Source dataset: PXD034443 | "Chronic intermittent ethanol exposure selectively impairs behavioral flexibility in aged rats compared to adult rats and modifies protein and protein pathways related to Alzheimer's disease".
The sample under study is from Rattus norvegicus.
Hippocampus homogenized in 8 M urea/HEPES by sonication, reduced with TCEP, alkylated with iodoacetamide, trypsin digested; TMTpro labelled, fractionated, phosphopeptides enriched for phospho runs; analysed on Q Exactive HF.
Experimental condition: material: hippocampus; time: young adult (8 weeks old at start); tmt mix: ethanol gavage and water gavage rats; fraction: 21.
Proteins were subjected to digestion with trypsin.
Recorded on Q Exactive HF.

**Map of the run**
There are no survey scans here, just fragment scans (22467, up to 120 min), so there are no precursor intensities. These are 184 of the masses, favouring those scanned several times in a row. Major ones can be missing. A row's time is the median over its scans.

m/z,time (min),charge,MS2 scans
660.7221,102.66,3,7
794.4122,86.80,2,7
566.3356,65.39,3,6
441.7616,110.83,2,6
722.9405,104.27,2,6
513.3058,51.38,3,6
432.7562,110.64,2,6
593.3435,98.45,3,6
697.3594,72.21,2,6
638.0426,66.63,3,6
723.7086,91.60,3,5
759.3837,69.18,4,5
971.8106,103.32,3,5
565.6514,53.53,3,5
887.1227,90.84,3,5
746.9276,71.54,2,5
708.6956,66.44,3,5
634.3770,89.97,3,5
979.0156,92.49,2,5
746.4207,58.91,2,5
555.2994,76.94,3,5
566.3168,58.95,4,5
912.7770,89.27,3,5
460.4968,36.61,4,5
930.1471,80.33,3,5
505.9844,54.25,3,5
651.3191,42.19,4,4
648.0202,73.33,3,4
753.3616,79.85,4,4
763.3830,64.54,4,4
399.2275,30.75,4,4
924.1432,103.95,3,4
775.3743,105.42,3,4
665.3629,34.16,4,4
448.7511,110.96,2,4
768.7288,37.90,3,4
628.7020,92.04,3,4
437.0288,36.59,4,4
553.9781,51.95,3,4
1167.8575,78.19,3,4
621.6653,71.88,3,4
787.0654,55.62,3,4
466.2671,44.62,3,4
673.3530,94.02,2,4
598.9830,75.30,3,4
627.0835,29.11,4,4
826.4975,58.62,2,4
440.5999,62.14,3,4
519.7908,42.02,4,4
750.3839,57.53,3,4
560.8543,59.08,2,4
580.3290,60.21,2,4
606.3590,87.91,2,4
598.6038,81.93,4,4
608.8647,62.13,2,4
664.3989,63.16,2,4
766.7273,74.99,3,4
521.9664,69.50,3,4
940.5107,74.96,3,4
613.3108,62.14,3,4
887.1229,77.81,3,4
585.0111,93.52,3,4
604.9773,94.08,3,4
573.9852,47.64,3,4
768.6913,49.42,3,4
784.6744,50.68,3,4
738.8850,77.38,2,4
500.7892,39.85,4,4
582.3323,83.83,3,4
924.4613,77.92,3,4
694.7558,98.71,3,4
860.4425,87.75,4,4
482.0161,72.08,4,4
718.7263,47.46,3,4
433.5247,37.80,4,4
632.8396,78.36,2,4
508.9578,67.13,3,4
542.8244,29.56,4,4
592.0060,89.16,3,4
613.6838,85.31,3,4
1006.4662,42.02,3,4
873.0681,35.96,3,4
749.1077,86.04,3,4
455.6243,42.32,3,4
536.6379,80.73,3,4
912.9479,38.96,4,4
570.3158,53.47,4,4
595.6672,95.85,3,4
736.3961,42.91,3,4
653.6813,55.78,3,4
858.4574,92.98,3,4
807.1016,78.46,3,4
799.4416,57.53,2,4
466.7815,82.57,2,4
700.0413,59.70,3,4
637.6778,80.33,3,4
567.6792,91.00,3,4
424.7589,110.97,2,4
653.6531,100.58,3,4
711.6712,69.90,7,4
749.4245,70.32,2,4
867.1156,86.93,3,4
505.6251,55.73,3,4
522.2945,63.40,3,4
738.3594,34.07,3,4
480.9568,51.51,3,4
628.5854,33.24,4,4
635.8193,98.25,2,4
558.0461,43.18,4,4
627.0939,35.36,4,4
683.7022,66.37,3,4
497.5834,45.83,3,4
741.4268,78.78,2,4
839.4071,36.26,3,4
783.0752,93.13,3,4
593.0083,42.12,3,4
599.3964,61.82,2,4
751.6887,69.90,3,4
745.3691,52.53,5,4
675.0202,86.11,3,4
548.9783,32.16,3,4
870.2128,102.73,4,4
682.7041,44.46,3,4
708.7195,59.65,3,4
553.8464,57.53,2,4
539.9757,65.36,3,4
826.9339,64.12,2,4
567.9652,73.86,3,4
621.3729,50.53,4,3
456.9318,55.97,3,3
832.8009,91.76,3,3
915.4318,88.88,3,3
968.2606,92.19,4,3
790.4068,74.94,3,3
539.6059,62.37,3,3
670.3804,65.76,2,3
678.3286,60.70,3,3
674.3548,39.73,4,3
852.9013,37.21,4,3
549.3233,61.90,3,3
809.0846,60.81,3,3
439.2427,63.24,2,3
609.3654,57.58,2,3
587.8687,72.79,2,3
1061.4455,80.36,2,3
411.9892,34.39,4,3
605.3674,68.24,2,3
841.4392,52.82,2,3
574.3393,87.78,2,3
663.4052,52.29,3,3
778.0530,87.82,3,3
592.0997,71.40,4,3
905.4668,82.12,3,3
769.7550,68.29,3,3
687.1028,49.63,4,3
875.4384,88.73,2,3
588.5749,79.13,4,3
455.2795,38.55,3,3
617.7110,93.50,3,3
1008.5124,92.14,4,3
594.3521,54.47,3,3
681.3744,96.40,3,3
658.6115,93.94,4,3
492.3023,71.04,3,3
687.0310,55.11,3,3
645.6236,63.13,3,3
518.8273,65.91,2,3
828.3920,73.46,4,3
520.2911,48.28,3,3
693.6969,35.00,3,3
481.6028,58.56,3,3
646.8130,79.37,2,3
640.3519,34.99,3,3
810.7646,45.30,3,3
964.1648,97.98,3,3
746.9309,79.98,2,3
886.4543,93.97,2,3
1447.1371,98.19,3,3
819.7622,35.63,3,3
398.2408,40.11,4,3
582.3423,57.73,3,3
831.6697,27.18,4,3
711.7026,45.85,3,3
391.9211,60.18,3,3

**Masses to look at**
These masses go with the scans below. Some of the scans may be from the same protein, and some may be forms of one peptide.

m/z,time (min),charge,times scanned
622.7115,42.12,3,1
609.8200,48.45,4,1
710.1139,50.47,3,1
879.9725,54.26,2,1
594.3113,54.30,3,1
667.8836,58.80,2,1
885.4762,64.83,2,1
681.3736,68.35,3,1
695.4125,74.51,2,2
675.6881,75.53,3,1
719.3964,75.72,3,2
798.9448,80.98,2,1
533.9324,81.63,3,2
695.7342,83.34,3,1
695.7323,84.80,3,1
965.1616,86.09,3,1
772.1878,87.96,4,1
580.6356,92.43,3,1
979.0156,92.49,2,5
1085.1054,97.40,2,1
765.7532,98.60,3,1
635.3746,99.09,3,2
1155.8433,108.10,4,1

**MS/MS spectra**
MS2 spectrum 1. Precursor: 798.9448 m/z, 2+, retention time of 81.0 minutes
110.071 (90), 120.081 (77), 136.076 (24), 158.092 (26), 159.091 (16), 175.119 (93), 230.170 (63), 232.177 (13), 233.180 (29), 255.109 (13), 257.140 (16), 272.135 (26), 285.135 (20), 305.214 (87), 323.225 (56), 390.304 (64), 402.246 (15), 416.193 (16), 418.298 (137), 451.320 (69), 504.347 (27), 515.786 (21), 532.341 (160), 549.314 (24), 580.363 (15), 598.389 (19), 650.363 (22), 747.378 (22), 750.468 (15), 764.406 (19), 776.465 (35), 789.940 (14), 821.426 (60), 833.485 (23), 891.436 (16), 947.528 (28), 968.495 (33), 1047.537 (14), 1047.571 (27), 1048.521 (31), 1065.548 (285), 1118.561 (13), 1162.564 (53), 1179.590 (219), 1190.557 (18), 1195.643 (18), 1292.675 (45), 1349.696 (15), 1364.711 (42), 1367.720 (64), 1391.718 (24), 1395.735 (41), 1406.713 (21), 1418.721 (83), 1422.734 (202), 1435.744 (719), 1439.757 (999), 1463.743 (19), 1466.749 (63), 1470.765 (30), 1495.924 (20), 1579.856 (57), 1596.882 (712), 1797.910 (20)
Labelled peaks: 120.081: Imm-F; 158.092: y1-NH3+; 175.119: y1+; 272.135: y2-NH3+; 305.214: intact tag; 390.304: a1+; 402.246: y3+; 416.193: internal NPFG; 418.298: b1+; 504.347: a2+; 532.341: b2+; 549.314: y4+; 650.363: y5+; 747.378: y6-NH3+; 764.406: y6+; 776.465: b4+; 789.940: precursor-H2O++; 821.426: y7+; 833.485: b5+; 947.528: b6+; 968.495: y8+; 1047.537: y9-H2O+; 1048.521: y9-NH3+; 1065.548: y9+; 1162.564: y10-NH3+; 1179.590: y10+; 1195.643: b8+; 1596.882: precursor+
Sequence: (tmtpro)-LNPFGNTFLNR
Estimated confidence: 99%

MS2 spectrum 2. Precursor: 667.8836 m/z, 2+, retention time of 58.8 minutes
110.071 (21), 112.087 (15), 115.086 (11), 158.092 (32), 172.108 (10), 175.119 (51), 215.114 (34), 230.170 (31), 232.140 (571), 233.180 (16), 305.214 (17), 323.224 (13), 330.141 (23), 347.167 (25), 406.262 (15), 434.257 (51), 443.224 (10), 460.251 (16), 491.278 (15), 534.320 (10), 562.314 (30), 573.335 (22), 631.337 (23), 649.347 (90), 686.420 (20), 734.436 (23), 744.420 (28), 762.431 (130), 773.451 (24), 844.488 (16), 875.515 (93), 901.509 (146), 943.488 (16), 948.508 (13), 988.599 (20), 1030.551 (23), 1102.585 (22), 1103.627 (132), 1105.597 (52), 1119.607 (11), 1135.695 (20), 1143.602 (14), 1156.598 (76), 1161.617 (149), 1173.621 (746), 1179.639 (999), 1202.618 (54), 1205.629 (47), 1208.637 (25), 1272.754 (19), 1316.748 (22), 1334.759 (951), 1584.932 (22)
Labelled peaks: 112.087: Imm-R-NH3; 158.092: y1-NH3+; 175.119: y1+; 215.114: y2-NH3+; 232.140: y2+; 305.214: intact tag; 330.141: y3-NH3+; 347.167: y3+; 406.262: a1+; 434.257: b1+; 443.224: y4-NH3+; 460.251: y4+; 491.278: b2+; 534.320: a3+; 562.314: b3+; 573.335: y5+; 631.337: b4-H2O+; 649.347: b4+; 686.420: y6+; 734.436: a5+; 744.420: b5-H2O+; 762.431: b5+; 773.451: y7+; 844.488: y8+; 875.515: b6+; 901.509: y9+; 988.599: b7+; 1103.627: b8+; 1334.759: precursor+
Sequence: (tmtpro)-EGASILLDGR
Estimated confidence: 99%

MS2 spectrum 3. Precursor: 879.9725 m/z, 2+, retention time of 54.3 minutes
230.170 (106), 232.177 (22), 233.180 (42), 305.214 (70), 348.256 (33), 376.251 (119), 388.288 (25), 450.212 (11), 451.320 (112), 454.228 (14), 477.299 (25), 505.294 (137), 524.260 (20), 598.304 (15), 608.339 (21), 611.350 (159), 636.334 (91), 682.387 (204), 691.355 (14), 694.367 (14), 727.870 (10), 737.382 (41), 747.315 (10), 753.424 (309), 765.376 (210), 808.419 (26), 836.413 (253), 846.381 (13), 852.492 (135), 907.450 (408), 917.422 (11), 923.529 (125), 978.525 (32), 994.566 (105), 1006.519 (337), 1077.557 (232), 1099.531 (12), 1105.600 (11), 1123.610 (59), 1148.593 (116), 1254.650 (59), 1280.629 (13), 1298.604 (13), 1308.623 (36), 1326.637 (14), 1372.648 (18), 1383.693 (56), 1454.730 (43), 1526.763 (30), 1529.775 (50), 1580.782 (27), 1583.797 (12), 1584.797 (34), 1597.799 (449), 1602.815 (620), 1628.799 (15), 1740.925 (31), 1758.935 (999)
Labelled peaks: 305.214: intact tag; 348.256: a1+; 376.251: b1+; 451.320: y1+; 477.299: a2+; 505.294: b2+; 608.339: a3+; 611.350: y2+; 636.334: b3+; 682.387: y3+; 737.382: a4+; 753.424: y4+; 765.376: b4+; 808.419: a5+; 836.413: b5+; 852.492: y5+; 907.450: b6+; 923.529: y6+; 978.525: a7+; 994.566: y7+; 1006.519: b7+; 1077.557: b8+; 1105.600: y8-H2O+; 1123.610: y8+; 1148.593: b9+; 1254.650: y9+; 1280.629: a10+; 1308.623: b10+; 1383.693: y10+; 1758.935: precursor+
Sequence: (tmtpro)-AEMEAAVAAC(cam)K(tmtpro)
Estimated confidence: 99%

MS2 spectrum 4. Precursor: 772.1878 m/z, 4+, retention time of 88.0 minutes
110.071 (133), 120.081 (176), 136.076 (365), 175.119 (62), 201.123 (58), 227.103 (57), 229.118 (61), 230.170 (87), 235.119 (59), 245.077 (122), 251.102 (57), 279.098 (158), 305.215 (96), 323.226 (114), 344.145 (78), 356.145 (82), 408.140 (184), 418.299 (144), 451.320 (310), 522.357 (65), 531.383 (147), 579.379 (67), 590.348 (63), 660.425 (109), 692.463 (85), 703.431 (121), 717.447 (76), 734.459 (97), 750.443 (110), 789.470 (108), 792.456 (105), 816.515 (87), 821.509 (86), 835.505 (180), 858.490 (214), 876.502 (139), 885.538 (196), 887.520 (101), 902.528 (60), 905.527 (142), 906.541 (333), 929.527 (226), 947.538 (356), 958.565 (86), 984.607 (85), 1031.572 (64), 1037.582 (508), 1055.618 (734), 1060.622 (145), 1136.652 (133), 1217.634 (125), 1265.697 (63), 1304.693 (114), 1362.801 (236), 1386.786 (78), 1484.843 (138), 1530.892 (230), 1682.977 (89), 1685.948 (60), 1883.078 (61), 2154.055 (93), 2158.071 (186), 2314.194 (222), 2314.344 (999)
Labelled peaks: 110.071: Imm-H; 305.215: intact tag; 344.145: internal DEV; 418.299: b1+; 451.320: y1+; 531.383: b2+; 579.379: y2+; 660.425: b3+; 692.463: y3+; 789.470: b4+; 792.456: y11++; 821.509: y4+; 858.490: b5-H2O+; 876.502: b5+; 929.527: b6-H2O+; 947.538: b6+; 958.565: y5+; 1055.618: y6+; 1060.622: b7+; 1304.693: b9+; 1484.843: y10+; 1682.977: y12+
Sequence: (tmtpro)-LIEESAIDEVVVTNTIPHEIQK(tmtpro)
Estimated confidence: 99%

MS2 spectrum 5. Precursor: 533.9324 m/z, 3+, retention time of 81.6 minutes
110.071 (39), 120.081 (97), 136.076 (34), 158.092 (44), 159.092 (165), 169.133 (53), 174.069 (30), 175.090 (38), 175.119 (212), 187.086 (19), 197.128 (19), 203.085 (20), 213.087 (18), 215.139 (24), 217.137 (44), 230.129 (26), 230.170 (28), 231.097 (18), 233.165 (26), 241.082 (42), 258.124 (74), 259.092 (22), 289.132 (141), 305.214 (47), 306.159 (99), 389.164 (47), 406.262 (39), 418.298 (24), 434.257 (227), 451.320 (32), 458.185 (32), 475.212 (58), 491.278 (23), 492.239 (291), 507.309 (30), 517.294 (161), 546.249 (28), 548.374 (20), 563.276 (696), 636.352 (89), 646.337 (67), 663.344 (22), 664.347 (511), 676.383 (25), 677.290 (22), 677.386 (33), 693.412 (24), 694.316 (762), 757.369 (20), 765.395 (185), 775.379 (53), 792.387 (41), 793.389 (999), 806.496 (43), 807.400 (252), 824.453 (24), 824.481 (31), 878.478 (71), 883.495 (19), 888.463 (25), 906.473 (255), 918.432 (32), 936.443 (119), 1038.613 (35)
Labelled peaks: 158.092: y1-NH3+; 159.092: Imm-W; 175.090: internal MA-CO; 175.119: y1+; 203.085: internal MA; 213.087: internal TE-H2O; 230.129: internal AW-CO; 231.097: internal TE; 241.082: internal EE-H2O; 258.124: internal AW; 259.092: internal EE; 289.132: y2-NH3+; 305.214: intact tag; 306.159: y2+; 389.164: internal MAW; 406.262: a1+; 434.257: b1+; 475.212: y3-NH3+; 492.239: y3+; 507.309: a2+; 517.294: b2-H2O+; 546.249: y4-NH3+; 563.276: y4+; 636.352: a3+; 646.337: b3-H2O+; 664.347: b3+; 677.290: y5-NH3+; 694.316: y5+; 765.395: a4+; 775.379: b4-H2O+; 793.389: b4+; 807.400: y6+; 878.478: a5+; 888.463: b5-H2O+; 906.473: b5+; 918.432: y7-H2O+; 936.443: y7+
Sequence: (tmtpro)-ETEELMAWMR
Estimated confidence: 99%

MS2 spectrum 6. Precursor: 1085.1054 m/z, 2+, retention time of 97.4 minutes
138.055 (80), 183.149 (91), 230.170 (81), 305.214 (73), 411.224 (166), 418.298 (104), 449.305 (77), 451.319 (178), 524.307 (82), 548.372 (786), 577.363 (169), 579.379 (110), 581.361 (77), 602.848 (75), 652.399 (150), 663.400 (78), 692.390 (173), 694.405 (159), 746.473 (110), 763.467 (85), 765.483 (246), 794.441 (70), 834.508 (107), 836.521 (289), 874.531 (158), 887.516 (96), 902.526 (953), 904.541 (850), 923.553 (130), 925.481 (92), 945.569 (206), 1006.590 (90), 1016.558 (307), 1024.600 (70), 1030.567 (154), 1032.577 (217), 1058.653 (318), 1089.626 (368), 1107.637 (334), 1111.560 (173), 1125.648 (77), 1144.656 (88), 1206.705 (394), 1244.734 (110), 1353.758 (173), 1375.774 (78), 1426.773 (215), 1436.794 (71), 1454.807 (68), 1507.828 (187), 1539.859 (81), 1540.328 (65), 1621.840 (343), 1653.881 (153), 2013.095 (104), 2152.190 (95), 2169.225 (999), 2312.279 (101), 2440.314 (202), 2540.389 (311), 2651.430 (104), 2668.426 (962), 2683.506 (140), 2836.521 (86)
Labelled peaks: 305.214: intact tag; 418.298: b1+; 451.319: y1+; 548.372: y2+; 663.400: y3+; 746.473: b4+; 794.441: y4+; 874.531: b5+; 925.481: y5+; 945.569: b6+; 1058.653: b7+; 1111.560: y6+; 1244.734: b8+; 1375.774: b9+; 1621.840: b11+
Sequence: (tmtpro)-INTLQAIWMMDPK(tmtpro)
Estimated confidence: 99%

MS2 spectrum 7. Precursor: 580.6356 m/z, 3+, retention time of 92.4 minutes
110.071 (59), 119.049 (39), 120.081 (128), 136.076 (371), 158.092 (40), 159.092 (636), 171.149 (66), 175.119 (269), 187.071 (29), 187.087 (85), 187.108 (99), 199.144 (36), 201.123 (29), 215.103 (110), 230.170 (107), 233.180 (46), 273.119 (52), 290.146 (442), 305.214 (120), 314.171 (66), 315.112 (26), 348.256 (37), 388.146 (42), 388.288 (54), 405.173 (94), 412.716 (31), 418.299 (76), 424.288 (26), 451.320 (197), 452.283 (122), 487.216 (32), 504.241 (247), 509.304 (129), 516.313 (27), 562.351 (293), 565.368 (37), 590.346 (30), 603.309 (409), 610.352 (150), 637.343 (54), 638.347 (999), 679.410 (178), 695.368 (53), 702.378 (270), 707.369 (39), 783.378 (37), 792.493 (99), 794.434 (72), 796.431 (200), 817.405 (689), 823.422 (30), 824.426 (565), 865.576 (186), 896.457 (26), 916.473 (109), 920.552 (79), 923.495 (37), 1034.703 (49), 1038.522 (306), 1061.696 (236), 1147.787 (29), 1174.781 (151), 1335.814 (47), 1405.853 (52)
Labelled peaks: 120.081: Imm-F; 158.092: y1-NH3+; 159.092: Imm-W; 171.149: internal VV-CO; 175.119: y1+; 187.071: internal GE; 187.108: internal VD-CO; 199.144: internal VV; 215.103: internal VD; 273.119: y2-NH3+; 290.146: y2+; 305.214: intact tag; 314.171: internal VDV; 388.146: y3-NH3+; 405.173: y3+; 424.288: a1+; 452.283: b1+; 487.216: y4-NH3+; 504.241: y4+; 509.304: b2+; 603.309: y5+; 610.352: a3+; 638.347: b3+; 702.378: y6+; 796.431: a4+; 817.405: y7+; 824.426: b4+; 916.473: y8+; 923.495: b5+; 1038.522: b6+
Sequence: (tmtpro)-FGEWVDVVVDDR
Estimated confidence: 99%

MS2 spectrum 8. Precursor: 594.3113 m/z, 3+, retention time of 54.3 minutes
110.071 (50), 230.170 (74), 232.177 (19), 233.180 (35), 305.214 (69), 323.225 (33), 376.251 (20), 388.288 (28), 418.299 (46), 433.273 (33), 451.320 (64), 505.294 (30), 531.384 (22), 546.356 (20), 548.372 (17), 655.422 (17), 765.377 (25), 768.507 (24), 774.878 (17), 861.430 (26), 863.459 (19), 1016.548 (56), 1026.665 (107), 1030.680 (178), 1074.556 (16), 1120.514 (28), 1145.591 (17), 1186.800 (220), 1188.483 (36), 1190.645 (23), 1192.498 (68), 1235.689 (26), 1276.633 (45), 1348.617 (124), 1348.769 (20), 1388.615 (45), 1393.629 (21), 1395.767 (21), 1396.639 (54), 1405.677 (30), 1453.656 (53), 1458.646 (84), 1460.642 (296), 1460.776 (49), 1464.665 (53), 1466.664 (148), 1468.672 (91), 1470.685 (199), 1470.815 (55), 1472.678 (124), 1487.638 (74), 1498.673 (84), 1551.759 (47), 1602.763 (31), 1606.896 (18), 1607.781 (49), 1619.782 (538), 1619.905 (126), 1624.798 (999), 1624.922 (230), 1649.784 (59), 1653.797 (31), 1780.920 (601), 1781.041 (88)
Labelled peaks: none made
Sequence: unassigned

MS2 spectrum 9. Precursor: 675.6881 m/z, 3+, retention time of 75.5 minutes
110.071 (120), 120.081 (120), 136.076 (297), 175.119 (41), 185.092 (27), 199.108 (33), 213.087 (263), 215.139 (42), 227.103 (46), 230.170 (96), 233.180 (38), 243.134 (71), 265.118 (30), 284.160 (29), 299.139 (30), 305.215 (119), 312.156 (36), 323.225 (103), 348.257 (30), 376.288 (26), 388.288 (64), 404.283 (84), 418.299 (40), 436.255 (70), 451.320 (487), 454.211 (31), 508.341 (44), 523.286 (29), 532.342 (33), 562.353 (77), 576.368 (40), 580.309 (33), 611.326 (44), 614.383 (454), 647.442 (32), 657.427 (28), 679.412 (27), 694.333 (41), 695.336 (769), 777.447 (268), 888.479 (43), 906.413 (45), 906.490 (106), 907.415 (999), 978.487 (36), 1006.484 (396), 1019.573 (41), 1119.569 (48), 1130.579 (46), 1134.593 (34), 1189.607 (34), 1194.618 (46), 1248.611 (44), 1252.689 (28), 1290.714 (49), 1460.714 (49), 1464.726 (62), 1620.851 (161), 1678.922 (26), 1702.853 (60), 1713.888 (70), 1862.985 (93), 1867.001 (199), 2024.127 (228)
Labelled peaks: 136.076: Imm-Y; 185.092: internal DP-CO; 213.087: internal DP; 215.139: internal LE-CO; 243.134: internal LE; 305.215: intact tag; 312.156: internal PDV; 436.255: b1+; 451.320: y1+; 523.286: b2+; 580.309: b3+; 614.383: y2+; 695.336: b4+; 777.447: y3+; 888.479: y4-H2O+; 906.490: y4+; 907.415: b6+; 978.487: a7+; 1006.484: b7+; 1019.573: y5+; 1119.569: b8+; 1248.611: b9+
Sequence: (tmtpro)-MSGDPDVLEYYK(tmtpro)
Estimated confidence: 99%

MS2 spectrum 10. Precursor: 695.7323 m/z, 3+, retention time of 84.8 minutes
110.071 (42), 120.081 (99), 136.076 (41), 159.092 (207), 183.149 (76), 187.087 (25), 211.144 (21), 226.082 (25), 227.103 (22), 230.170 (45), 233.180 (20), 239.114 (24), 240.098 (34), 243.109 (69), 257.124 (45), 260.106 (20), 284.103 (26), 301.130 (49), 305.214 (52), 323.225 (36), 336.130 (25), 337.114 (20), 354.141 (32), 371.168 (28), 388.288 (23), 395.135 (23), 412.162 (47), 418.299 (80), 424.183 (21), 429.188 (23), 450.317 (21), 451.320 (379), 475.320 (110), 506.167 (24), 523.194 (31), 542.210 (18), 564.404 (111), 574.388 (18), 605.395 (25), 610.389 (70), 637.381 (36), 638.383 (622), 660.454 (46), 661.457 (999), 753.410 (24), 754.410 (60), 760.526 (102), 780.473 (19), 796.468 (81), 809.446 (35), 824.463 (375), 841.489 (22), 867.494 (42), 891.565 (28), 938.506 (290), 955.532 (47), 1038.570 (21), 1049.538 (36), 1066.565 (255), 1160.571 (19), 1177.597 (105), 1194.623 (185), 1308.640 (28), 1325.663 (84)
Labelled peaks: 136.076: Imm-Y; 159.092: Imm-W; 183.149: internal PI-CO; 211.144: internal PI; 243.109: internal NQ; 257.124: internal QQ; 260.106: internal QM; 301.130: internal WN; 305.214: intact tag; 371.168: internal NQQ; 418.299: b1+; 429.188: internal WNQ; 451.320: y1+; 475.320: b2+; 564.404: y2+; 610.389: a3+; 638.383: b3+; 661.457: y3+; 760.526: y4+; 796.468: a4+; 824.463: b4+; 891.565: y5+; 938.506: b5+; 1038.570: a6+; 1049.538: b6-NH3+; 1066.565: b6+; 1177.597: b7-NH3+; 1194.623: b7+; 1308.640: b8-NH3+; 1325.663: b8+
Sequence: (tmtpro)-LGYWNQQMVPIK(tmtpro)
Estimated confidence: 99%

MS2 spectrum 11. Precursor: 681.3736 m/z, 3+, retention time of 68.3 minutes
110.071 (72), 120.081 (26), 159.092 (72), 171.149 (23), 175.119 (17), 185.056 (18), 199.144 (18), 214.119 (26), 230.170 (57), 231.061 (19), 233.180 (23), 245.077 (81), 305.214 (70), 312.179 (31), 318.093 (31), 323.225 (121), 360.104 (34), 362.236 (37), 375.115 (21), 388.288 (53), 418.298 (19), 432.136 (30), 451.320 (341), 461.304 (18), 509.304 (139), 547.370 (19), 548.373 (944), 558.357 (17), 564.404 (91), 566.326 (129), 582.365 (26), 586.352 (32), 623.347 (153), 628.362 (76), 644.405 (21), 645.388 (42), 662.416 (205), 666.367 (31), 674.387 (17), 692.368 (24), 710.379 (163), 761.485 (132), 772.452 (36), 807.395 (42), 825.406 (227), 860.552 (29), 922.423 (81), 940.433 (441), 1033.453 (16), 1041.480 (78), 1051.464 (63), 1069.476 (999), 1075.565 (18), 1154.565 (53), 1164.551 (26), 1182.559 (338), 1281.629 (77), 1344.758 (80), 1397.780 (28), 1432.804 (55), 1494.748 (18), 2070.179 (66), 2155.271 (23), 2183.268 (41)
Labelled peaks: 120.081: Imm-F; 171.149: internal VV-CO; 199.144: internal VV; 214.119: internal VN; 231.061: internal DD; 245.077: internal DE; 305.214: intact tag; 318.093: internal SDD; 360.104: internal DDE; 362.236: b1+; 375.115: internal GSDD; 451.320: y1+; 509.304: b2+; 548.373: y2+; 566.326: b3+; 623.347: b4+; 644.405: y3-H2O+; 645.388: y3-NH3+; 662.416: y3+; 692.368: b5-H2O+; 710.379: b5+; 761.485: y4+; 807.395: b6-H2O+; 825.406: b6+; 860.552: y5+; 922.423: b7-H2O+; 940.433: b7+; 1041.480: a8+; 1051.464: b8-H2O+; 1069.476: b8+; 1154.565: a9+; 1164.551: b9-H2O+; 1182.559: b9+; 1281.629: b10+; 1494.748: b12+
Sequence: (tmtpro)-GFGGSDDELVVNPK(tmtpro)
Estimated confidence: 99%

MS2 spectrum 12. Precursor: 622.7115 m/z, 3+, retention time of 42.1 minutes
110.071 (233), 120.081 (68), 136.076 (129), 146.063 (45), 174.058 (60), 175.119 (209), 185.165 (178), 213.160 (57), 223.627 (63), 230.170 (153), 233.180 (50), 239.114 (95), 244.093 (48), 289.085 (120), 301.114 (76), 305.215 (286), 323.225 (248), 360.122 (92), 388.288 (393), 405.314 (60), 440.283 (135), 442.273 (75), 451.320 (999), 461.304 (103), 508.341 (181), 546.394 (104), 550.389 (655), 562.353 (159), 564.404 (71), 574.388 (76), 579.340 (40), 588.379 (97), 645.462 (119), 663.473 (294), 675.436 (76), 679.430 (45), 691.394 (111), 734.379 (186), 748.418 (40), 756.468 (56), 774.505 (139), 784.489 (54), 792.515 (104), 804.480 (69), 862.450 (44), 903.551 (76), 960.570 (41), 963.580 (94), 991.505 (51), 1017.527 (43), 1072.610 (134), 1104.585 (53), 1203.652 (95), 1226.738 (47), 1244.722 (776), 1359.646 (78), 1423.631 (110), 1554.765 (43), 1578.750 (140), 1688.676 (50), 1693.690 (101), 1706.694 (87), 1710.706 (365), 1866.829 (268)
Labelled peaks: 185.165: a2+; 213.160: b2+; 301.114: internal EGN; 305.215: intact tag; 451.320: y1+; 550.389: y2+; 645.462: b3+; 663.473: y3+; 675.436: internal LK(tmtpro)E; 691.394: internal K(tmtpro)EE; 748.418: internal K(tmtpro)EEG; 774.505: b4+; 792.515: y4+; 804.480: internal LK(tmtpro)EE; 903.551: b5+; 960.570: b6+; 963.580: y6+; 1203.652: b8+
Sequence: VLK(tmtpro)EEGNELVK(tmtpro)
Estimated confidence: 99%

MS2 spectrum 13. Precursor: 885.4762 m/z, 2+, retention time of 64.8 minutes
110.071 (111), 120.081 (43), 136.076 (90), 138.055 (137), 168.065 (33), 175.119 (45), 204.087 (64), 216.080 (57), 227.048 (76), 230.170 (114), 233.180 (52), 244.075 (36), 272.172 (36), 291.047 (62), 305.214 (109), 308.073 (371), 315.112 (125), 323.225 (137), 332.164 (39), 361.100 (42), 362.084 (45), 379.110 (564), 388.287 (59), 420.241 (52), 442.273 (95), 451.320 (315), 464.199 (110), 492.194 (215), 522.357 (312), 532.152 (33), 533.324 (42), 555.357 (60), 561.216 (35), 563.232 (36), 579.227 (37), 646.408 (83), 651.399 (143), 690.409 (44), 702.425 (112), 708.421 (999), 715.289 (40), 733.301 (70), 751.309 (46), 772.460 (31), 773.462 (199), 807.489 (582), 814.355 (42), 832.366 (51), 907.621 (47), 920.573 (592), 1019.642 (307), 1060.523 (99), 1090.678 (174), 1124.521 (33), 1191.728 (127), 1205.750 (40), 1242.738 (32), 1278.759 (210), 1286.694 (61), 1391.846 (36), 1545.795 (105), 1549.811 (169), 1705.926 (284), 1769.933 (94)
Labelled peaks: 244.075: b2-CH4SO+; 305.214: intact tag; 308.073: b2+; 315.112: b3-CH4SO+; 332.164: internal M(ox)AL; 361.100: b3-H2O+; 379.110: b3+; 451.320: y1+; 464.199: a4+; 492.194: b4+; 522.357: y2+; 561.216: b5-H2O+; 579.227: b5+; 651.399: y3+; 690.409: y4-H2O+; 708.421: y4+; 733.301: b7-H2O+; 751.309: b7+; 807.489: y5+; 832.366: b8-H2O+; 920.573: y6+; 1019.642: y7+; 1090.678: y8+; 1191.728: y9+; 1278.759: y10+; 1391.846: y11+
Sequence: C(cam)M(ox)ALSTAVLVGEAK(tmtpro)
Estimated confidence: 99%

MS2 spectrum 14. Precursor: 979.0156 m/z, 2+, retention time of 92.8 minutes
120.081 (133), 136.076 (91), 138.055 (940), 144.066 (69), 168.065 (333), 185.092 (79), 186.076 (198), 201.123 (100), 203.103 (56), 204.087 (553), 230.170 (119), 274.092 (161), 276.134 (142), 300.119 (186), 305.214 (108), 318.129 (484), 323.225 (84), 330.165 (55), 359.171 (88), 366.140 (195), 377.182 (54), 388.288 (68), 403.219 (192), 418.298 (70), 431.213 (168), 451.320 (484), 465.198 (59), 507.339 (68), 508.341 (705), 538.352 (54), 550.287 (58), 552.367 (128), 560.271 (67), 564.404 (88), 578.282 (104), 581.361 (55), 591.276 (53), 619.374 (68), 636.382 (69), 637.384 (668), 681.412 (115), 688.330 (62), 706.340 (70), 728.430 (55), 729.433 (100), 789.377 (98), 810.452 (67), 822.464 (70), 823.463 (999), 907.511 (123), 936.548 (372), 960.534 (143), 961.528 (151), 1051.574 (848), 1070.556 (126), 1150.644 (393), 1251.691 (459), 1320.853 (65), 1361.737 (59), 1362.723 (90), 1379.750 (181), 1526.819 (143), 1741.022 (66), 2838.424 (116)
Labelled peaks: 120.081: Imm-F; 185.092: b2-H2O+; 201.123: internal TV; 203.103: b2+; 276.134: internal FQ; 300.119: b3-H2O+; 305.214: intact tag; 318.129: b3+; 330.165: internal TDI; 359.171: internal FQT-H2O; 377.182: internal FQT; 403.219: a4+; 431.213: b4+; 451.320: y1+; 508.341: y2+; 550.287: a5+; 560.271: b5-H2O+; 578.282: b5+; 619.374: y3-H2O+; 637.384: y3+; 688.330: b6-H2O+; 706.340: b6+; 789.377: b7-H2O+; 823.463: y4+; 936.548: y5+; 1051.574: y6+; 1150.644: y7+; 1251.691: y8+; 1361.737: y9-H2O+; 1362.723: y9-NH3+; 1379.750: y9+; 1526.819: y10+
Sequence: TTDIFQTVDLWEGK(tmtpro)
Estimated confidence: 99%

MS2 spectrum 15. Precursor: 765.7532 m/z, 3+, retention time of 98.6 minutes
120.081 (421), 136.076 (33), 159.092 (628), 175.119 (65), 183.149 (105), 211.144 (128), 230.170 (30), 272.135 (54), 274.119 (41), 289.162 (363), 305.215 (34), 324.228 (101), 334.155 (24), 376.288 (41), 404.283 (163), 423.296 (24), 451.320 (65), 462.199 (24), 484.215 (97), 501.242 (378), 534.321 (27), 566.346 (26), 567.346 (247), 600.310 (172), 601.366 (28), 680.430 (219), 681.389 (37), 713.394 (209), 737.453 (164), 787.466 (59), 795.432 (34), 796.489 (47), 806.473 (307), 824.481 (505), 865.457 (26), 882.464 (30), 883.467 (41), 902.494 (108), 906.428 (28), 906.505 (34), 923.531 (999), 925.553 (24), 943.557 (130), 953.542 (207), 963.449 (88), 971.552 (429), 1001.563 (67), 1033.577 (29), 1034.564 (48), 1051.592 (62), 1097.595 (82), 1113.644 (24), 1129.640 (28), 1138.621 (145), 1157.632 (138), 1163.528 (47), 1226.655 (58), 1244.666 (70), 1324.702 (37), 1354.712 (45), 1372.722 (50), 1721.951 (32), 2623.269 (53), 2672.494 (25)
Labelled peaks: 120.081: Imm-F; 136.076: Imm-Y; 159.092: Imm-W; 175.119: y1+; 183.149: internal PL-CO; 211.144: internal PL; 272.135: y2-NH3+; 274.119: internal WS; 289.162: y2+; 305.215: intact tag; 324.228: internal PLL; 334.155: internal FW; 376.288: a1+; 404.283: b1+; 423.296: internal PLLV; 484.215: y4-NH3+; 501.242: y4+; 567.346: b2+; 600.310: y5+; 680.430: b3+; 713.394: y6+; 737.453: b4+; 796.489: a5+; 806.473: b5-H2O+; 824.481: b5+; 906.505: y8-NH3+; 923.531: y8+; 943.557: a6+; 953.542: b6-H2O+; 971.552: b6+; 1033.577: y9-H2O+; 1034.564: y9-NH3+; 1051.592: y9+; 1129.640: a7+; 1138.621: y10+; 1157.632: b7+; 1226.655: b8-H2O+; 1244.666: b8+; 1324.702: y11+; 1354.712: b9-H2O+; 1372.722: b9+
Sequence: (tmtpro)-VYIGSFWSQPLLVPDNR
Estimated confidence: 99%

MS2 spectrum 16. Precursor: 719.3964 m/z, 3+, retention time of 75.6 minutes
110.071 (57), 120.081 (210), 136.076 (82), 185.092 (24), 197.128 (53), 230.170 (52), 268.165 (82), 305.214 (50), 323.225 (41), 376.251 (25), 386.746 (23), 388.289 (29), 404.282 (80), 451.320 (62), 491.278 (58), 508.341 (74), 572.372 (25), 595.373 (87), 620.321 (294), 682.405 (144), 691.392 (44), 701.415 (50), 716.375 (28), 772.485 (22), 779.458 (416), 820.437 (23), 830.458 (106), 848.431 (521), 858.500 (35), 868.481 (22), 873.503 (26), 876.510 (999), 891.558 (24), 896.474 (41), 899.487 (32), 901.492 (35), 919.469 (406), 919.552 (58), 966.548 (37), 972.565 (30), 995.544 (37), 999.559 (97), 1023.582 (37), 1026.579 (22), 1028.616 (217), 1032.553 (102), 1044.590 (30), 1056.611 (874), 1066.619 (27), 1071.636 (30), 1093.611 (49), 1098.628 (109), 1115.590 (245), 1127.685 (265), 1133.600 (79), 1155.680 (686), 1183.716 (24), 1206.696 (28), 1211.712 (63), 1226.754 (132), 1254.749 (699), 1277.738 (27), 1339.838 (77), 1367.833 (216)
Labelled peaks: 120.081: Imm-F; 185.092: internal PS; 305.214: intact tag; 376.251: b1+; 451.320: y1+; 491.278: b2+; 508.341: y2+; 595.373: y3+; 620.321: b3+; 682.405: y4+; 779.458: y5+; 820.437: a5+; 848.431: b5+; 858.500: y6-H2O+; 876.510: y6+; 919.469: b6+; 1023.582: y7+; 1032.553: b7+; 1115.590: b8-H2O+; 1133.600: b8+
Sequence: (tmtpro)-ADEVEALTFPPSSGK(tmtpro)
Estimated confidence: 99%

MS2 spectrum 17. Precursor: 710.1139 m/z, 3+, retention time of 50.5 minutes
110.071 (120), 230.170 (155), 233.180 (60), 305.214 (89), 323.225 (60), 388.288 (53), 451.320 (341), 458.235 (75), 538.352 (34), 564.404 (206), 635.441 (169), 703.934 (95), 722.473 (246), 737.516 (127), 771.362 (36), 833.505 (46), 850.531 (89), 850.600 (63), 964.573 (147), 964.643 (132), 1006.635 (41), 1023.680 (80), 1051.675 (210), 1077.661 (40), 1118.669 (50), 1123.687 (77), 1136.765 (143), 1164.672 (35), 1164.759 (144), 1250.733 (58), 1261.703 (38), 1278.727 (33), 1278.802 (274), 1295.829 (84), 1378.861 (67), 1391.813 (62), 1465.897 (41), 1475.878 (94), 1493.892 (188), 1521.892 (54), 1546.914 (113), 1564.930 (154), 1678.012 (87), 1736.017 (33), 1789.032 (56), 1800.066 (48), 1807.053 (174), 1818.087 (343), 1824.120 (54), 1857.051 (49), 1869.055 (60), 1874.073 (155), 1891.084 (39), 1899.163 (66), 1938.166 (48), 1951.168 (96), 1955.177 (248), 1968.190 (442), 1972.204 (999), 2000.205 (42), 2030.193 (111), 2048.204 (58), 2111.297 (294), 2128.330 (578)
Labelled peaks: 305.214: intact tag; 451.320: y1+; 564.404: y2+; 635.441: y3+; 703.934: b7++; 722.473: y4+; 737.516: b1+; 833.505: y5-NH3+; 850.531: y5+; 850.600: b2+; 964.573: y6+; 964.643: b3+; 1023.680: a4+; 1051.675: b4+; 1077.661: y7+; 1136.765: a5+; 1164.759: b5+; 1261.703: y9-NH3+; 1278.727: y9+; 1278.802: b6+; 1391.813: y10+; 1465.897: a8+; 1475.878: b8-H2O+; 1493.892: b8+; 1546.914: b9-H2O+; 1564.930: b9+; 1678.012: b10+; 2128.330: precursor+
Sequence: (tmtpro)-K(tmtpro)INSLNQSALK(tmtpro)
Estimated confidence: 99%

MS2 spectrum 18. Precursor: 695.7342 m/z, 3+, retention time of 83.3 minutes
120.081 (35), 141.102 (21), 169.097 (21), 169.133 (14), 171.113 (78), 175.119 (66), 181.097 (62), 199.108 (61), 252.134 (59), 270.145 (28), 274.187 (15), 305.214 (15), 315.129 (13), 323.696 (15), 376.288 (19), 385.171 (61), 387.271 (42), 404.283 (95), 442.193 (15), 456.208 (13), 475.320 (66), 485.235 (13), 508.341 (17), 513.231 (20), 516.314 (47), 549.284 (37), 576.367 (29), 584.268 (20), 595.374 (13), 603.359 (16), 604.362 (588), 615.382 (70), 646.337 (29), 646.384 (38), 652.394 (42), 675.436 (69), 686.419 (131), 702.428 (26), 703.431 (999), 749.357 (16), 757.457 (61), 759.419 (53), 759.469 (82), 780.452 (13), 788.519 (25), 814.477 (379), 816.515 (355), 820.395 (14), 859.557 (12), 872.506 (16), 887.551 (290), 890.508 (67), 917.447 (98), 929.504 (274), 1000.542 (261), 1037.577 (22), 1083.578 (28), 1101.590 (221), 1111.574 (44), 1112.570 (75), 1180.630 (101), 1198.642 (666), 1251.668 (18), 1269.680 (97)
Labelled peaks: 141.102: internal AP-CO; 169.097: internal AP; 171.113: internal AV; 175.119: y1+; 181.097: internal PT-H2O; 199.108: internal PT; 252.134: internal APT-H2O; 270.145: internal APT; 274.187: y2+; 305.214: intact tag; 315.129: internal ADGA; 376.288: a1+; 385.171: internal PTAD; 387.271: y3+; 404.283: b1+; 442.193: internal PTADG; 475.320: b2+; 513.231: internal PTADGA; 516.314: y4+; 576.367: a3+; 604.362: b3+; 615.382: y5+; 675.436: a4+; 686.419: y6+; 703.431: b4+; 757.457: y7+; 788.519: a5+; 814.477: y8+; 816.515: b5+; 859.557: a6+; 887.551: b6+; 929.504: y9+; 1000.542: y10+; 1083.578: y11-H2O+; 1101.590: y11+; 1180.630: y12-H2O+; 1198.642: y12+; 1251.668: y13-H2O+; 1269.680: y13+
Sequence: (tmtpro)-VAEVIAPTADGAAVELVR
Estimated confidence: 99%

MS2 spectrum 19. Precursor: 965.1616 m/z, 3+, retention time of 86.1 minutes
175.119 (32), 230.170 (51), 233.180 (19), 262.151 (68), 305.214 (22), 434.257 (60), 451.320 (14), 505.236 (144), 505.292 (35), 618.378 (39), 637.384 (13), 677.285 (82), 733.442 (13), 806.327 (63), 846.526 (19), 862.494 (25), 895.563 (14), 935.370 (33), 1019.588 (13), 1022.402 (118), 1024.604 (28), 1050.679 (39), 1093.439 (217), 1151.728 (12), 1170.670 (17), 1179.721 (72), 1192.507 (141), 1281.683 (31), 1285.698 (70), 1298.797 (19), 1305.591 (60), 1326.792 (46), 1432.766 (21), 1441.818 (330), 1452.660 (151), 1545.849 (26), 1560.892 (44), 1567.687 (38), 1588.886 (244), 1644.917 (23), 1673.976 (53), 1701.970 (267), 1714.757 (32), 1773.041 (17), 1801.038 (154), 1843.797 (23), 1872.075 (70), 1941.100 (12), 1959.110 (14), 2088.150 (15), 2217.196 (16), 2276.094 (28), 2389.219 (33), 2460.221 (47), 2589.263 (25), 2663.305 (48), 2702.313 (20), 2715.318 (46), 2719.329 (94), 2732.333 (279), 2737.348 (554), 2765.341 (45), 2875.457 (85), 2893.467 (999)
Labelled peaks: 175.119: y1+; 262.151: y2+; 305.214: intact tag; 434.257: b1+; 505.236: y4+; 505.292: b2+; 618.378: b3+; 677.285: y6+; 806.327: y7+; 935.370: y8+; 1022.402: y9+; 1050.679: b4+; 1093.439: y10+; 1151.728: a5+; 1179.721: b5+; 1192.507: y11+; 1298.797: a6+; 1305.591: y12+; 1326.792: b6+; 1441.818: b7+; 1452.660: y13+; 1560.892: a8+; 1567.687: y14+; 1588.886: b8+; 1673.976: a9+; 1701.970: b9+; 1714.757: y15+; 1773.041: a10+; 1801.038: b10+; 1843.797: y16+; 1872.075: b11+; 1941.100: b12-H2O+; 1959.110: b12+; 2088.150: b13+; 2217.196: b14+; 2276.094: y17+; 2460.221: y19+; 2702.313: b19-NH3+; 2893.467: precursor+
Sequence: (tmtpro)-EALK(tmtpro)EFDFLVASEEGDNESR
Estimated confidence: 99%

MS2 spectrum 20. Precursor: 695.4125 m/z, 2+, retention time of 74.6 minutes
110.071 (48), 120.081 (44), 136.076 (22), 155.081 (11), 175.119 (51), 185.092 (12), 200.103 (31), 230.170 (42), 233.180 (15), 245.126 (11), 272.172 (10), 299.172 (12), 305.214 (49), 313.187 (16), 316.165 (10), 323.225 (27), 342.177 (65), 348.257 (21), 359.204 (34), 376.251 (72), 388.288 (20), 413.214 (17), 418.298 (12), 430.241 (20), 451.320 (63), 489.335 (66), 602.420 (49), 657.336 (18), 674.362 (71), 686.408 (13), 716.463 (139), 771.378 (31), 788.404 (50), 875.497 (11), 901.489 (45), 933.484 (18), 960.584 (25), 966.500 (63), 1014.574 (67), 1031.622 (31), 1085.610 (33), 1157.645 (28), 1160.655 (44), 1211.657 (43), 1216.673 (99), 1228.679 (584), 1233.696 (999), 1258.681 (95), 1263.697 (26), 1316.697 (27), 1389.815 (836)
Labelled peaks: 120.081: Imm-F; 175.119: y1+; 245.126: y2-NH3+; 305.214: intact tag; 316.165: internal PFA; 342.177: y3-NH3+; 348.257: a1+; 359.204: y3+; 376.251: b1+; 413.214: y4-NH3+; 430.241: y4+; 489.335: b2+; 602.420: b3+; 657.336: y6-NH3+; 674.362: y6+; 686.408: precursor-H2O++; 716.463: b4+; 771.378: y7-NH3+; 788.404: y7+; 901.489: y8+; 960.584: b6+; 1014.574: y9+; 1031.622: b7+; 1389.815: precursor+
Sequence: (tmtpro)-ALINPFAPSR
Estimated confidence: 99%

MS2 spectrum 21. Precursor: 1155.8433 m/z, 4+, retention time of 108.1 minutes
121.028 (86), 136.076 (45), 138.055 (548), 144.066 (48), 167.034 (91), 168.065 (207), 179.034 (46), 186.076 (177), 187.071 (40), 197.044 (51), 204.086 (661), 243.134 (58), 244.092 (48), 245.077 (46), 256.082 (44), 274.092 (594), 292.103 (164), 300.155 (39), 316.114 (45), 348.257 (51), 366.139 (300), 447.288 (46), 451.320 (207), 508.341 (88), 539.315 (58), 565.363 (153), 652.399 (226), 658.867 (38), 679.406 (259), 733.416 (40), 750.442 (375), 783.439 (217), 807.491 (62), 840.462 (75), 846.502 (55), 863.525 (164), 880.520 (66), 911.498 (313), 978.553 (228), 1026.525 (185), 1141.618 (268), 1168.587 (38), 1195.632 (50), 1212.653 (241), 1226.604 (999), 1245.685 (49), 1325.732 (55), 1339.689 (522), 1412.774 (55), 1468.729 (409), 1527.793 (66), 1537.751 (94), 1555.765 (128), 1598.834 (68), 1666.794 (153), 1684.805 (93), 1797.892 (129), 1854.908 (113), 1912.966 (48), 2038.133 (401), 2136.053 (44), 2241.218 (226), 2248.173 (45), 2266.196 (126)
Labelled peaks: 136.076: Imm-Y; 187.071: internal AD; 243.134: internal LE; 244.092: internal NE; 245.077: internal DE; 300.155: internal ELG; 316.114: internal ADE; 451.320: y1+; 539.315: b2+; 565.363: y2+; 652.399: b3+; 679.406: y3+; 733.416: y4-NH3+; 750.442: y4+; 783.439: b4+; 840.462: b5+; 846.502: y5-NH3+; 863.525: y5+; 911.498: b6+; 978.553: y6+; 1026.525: b7+; 1141.618: y7+; 1195.632: y8-NH3+; 1212.653: y8+; 1226.604: b9+; 1325.732: y9+; 1339.689: b10+; 1412.774: y10+; 1468.729: b11+; 1527.793: y11+; 1537.751: b12-H2O+; 1555.765: b12+; 1598.834: y12+; 1666.794: b13-H2O+; 1684.805: b13+; 1797.892: b14+; 1854.908: b15+; 1912.966: y15+; 2136.053: b18-H2O+
Sequence: (tmtpro)-SFIMGADEALESELGLGELAGLTVANEADSLAYDIANNK(tmtpro)
Estimated confidence: 99%

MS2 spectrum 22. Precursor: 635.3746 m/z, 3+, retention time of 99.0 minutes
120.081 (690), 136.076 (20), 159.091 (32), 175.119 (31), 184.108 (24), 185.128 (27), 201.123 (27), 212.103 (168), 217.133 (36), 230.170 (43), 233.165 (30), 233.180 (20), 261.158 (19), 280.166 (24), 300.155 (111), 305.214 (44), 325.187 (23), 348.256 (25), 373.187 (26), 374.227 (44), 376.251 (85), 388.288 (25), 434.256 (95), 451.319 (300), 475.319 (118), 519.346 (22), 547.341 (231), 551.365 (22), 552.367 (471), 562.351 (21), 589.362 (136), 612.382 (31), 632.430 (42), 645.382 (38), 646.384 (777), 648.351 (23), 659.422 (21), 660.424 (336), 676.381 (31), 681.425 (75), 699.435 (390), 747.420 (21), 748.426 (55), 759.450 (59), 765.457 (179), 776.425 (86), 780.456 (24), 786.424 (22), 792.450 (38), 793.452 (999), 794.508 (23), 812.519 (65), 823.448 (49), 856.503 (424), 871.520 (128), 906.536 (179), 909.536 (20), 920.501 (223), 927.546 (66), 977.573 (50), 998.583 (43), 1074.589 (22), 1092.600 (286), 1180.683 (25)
Labelled peaks: 120.081: Imm-F; 185.128: internal LA; 233.165: internal FL-CO; 261.158: internal FL; 300.155: internal LAD; 305.214: intact tag; 348.256: a1+; 376.251: b1+; 451.319: y1+; 475.319: b2+; 552.367: y2+; 589.362: b3+; 646.384: b4+; 681.425: y3-H2O+; 699.435: y3+; 765.457: a5+; 776.425: b5-NH3+; 793.452: b5+; 794.508: y4-H2O+; 812.519: y4+; 906.536: b6+; 909.536: y5-H2O+; 927.546: y5+; 977.573: b7+; 998.583: y6+; 1074.589: b8-H2O+; 1092.600: b8+
Sequence: (tmtpro)-AVNGFLADLFTK(tmtpro)
Estimated confidence: 99%

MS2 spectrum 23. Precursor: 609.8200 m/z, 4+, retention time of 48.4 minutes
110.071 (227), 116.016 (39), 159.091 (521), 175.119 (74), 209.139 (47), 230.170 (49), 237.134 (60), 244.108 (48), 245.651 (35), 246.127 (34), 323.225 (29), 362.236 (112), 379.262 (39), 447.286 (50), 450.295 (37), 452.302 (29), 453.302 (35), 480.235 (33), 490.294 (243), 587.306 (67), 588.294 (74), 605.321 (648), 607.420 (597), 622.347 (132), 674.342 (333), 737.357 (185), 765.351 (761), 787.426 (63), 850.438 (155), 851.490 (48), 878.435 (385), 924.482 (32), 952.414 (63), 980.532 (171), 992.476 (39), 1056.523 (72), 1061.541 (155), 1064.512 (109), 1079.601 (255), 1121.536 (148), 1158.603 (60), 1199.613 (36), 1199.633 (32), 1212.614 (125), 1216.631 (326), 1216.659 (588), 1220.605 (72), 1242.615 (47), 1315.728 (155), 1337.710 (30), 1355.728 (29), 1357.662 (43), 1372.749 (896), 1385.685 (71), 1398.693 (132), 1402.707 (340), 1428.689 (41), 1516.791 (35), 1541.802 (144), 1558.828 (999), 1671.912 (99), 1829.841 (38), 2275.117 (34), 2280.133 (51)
Labelled peaks: 110.071: Imm-H; 159.091: Imm-W; 175.119: y1+; 209.139: internal VH-CO; 237.134: internal VH; 244.108: internal WG; 362.236: b1+; 480.235: internal WGVH; 490.294: b2+; 587.306: b3-H2O+; 588.294: b3-NH3+; 605.321: b3+; 607.420: y2+; 737.357: a4+; 765.351: b4+; 850.438: a5+; 851.490: y4+; 878.435: b5+; 980.532: y5+; 1064.512: b6+; 1079.601: y6+; 1121.536: b7+; 1199.633: y7-NH3+; 1216.659: y7+; 1220.605: b8+; 1315.728: y8+; 1355.728: y9-NH3+; 1357.662: b9+; 1372.749: y9+; 1541.802: y10-NH3+; 1558.828: y10+; 1671.912: y11+; 1829.841: b13+
Sequence: (tmtpro)-GQDC(cam)IWGVHVEEDK(tmtpro)R
Estimated confidence: 99%

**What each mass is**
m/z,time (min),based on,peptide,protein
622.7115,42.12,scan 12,VLK(tmtpro)EEGNELVK(tmtpro),Tomm34
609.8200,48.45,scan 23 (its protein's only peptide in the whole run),(tmtpro)-GQDC(cam)IWGVHVEEDK(tmtpro)R,Sez6 (rests on one peptide)
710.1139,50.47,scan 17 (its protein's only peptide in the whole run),(tmtpro)-K(tmtpro)INSLNQSALK(tmtpro),Kifbp (rests on one peptide)
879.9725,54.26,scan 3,(tmtpro)-AEMEAAVAAC(cam)K(tmtpro),Aldh6a1
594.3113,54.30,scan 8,unlabelled,-
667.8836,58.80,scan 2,(tmtpro)-EGASILLDGR,Aldh6a1
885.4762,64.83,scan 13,C(cam)M(ox)ALSTAVLVGEAK(tmtpro),Aldh6a1
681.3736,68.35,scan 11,(tmtpro)-GFGGSDDELVVNPK(tmtpro),Depdc5
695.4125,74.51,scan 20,(tmtpro)-ALINPFAPSR,Depdc5
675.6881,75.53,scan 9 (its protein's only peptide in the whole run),(tmtpro)-MSGDPDVLEYYK(tmtpro),Gab2 (rests on one peptide)
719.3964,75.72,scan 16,(tmtpro)-ADEVEALTFPPSSGK(tmtpro),Strn
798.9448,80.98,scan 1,(tmtpro)-LNPFGNTFLNR,Ehd2
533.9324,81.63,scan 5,(tmtpro)-ETEELMAWMR,Trap1
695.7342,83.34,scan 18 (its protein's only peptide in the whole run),(tmtpro)-VAEVIAPTADGAAVELVR,Rimbp2 (rests on one peptide)
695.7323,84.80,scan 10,(tmtpro)-LGYWNQQMVPIK(tmtpro),Supt5h
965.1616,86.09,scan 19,(tmtpro)-EALK(tmtpro)EFDFLVASEEGDNESR,Strn
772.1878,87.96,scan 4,(tmtpro)-LIEESAIDEVVVTNTIPHEIQK(tmtpro),Prpsap2
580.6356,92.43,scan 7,(tmtpro)-FGEWVDVVVDDR,Capn5
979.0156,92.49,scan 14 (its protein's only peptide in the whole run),TTDIFQTVDLWEGK(tmtpro),Tagln2 (or a close relative) (rests on one peptide)
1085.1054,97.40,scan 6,(tmtpro)-INTLQAIWMMDPK(tmtpro),Trap1
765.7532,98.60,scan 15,(tmtpro)-VYIGSFWSQPLLVPDNR,Ehd2
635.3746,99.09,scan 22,(tmtpro)-AVNGFLADLFTK(tmtpro),Depdc5
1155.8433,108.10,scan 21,(tmtpro)-SFIMGADEALESELGLGELAGLTVANEADSLAYDIANNK(tmtpro),Strn

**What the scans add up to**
- Scans 1 and 15: 2 peptides of EH domain-containing protein 2 (Ehd2, Q4V8H8). These scans cover residues 125-135 and 252-268 of its 543 residues.
- Scans 2, 3 and 13: 3 peptides of Methylmalonate-semialdehyde/malonate-semialdehyde dehydrogenase [acylating], mitochondrial (Aldh6a1, Q02253). These scans cover residues 77-87, 317-330 and 377-386 of its 535 residues.
- Scans 5 and 6: 2 peptides of Heat shock protein 75 kDa, mitochondrial (Trap1, Q5XHZ0). These scans cover residues 294-306 and 580-589 of its 706 residues.
- Scans 11, 20 and 22: 3 peptides of GATOR1 complex protein DEPDC5 (Depdc5, A0A8I5YBC5). These scans cover residues 15-28, 195-206 and 596-605 of its 1600 residues.
- Scans 16, 19 and 21: 3 peptides of Striatin (Strn, P70483). These scans cover residues 283-302 and 393-446 of its 780 residues.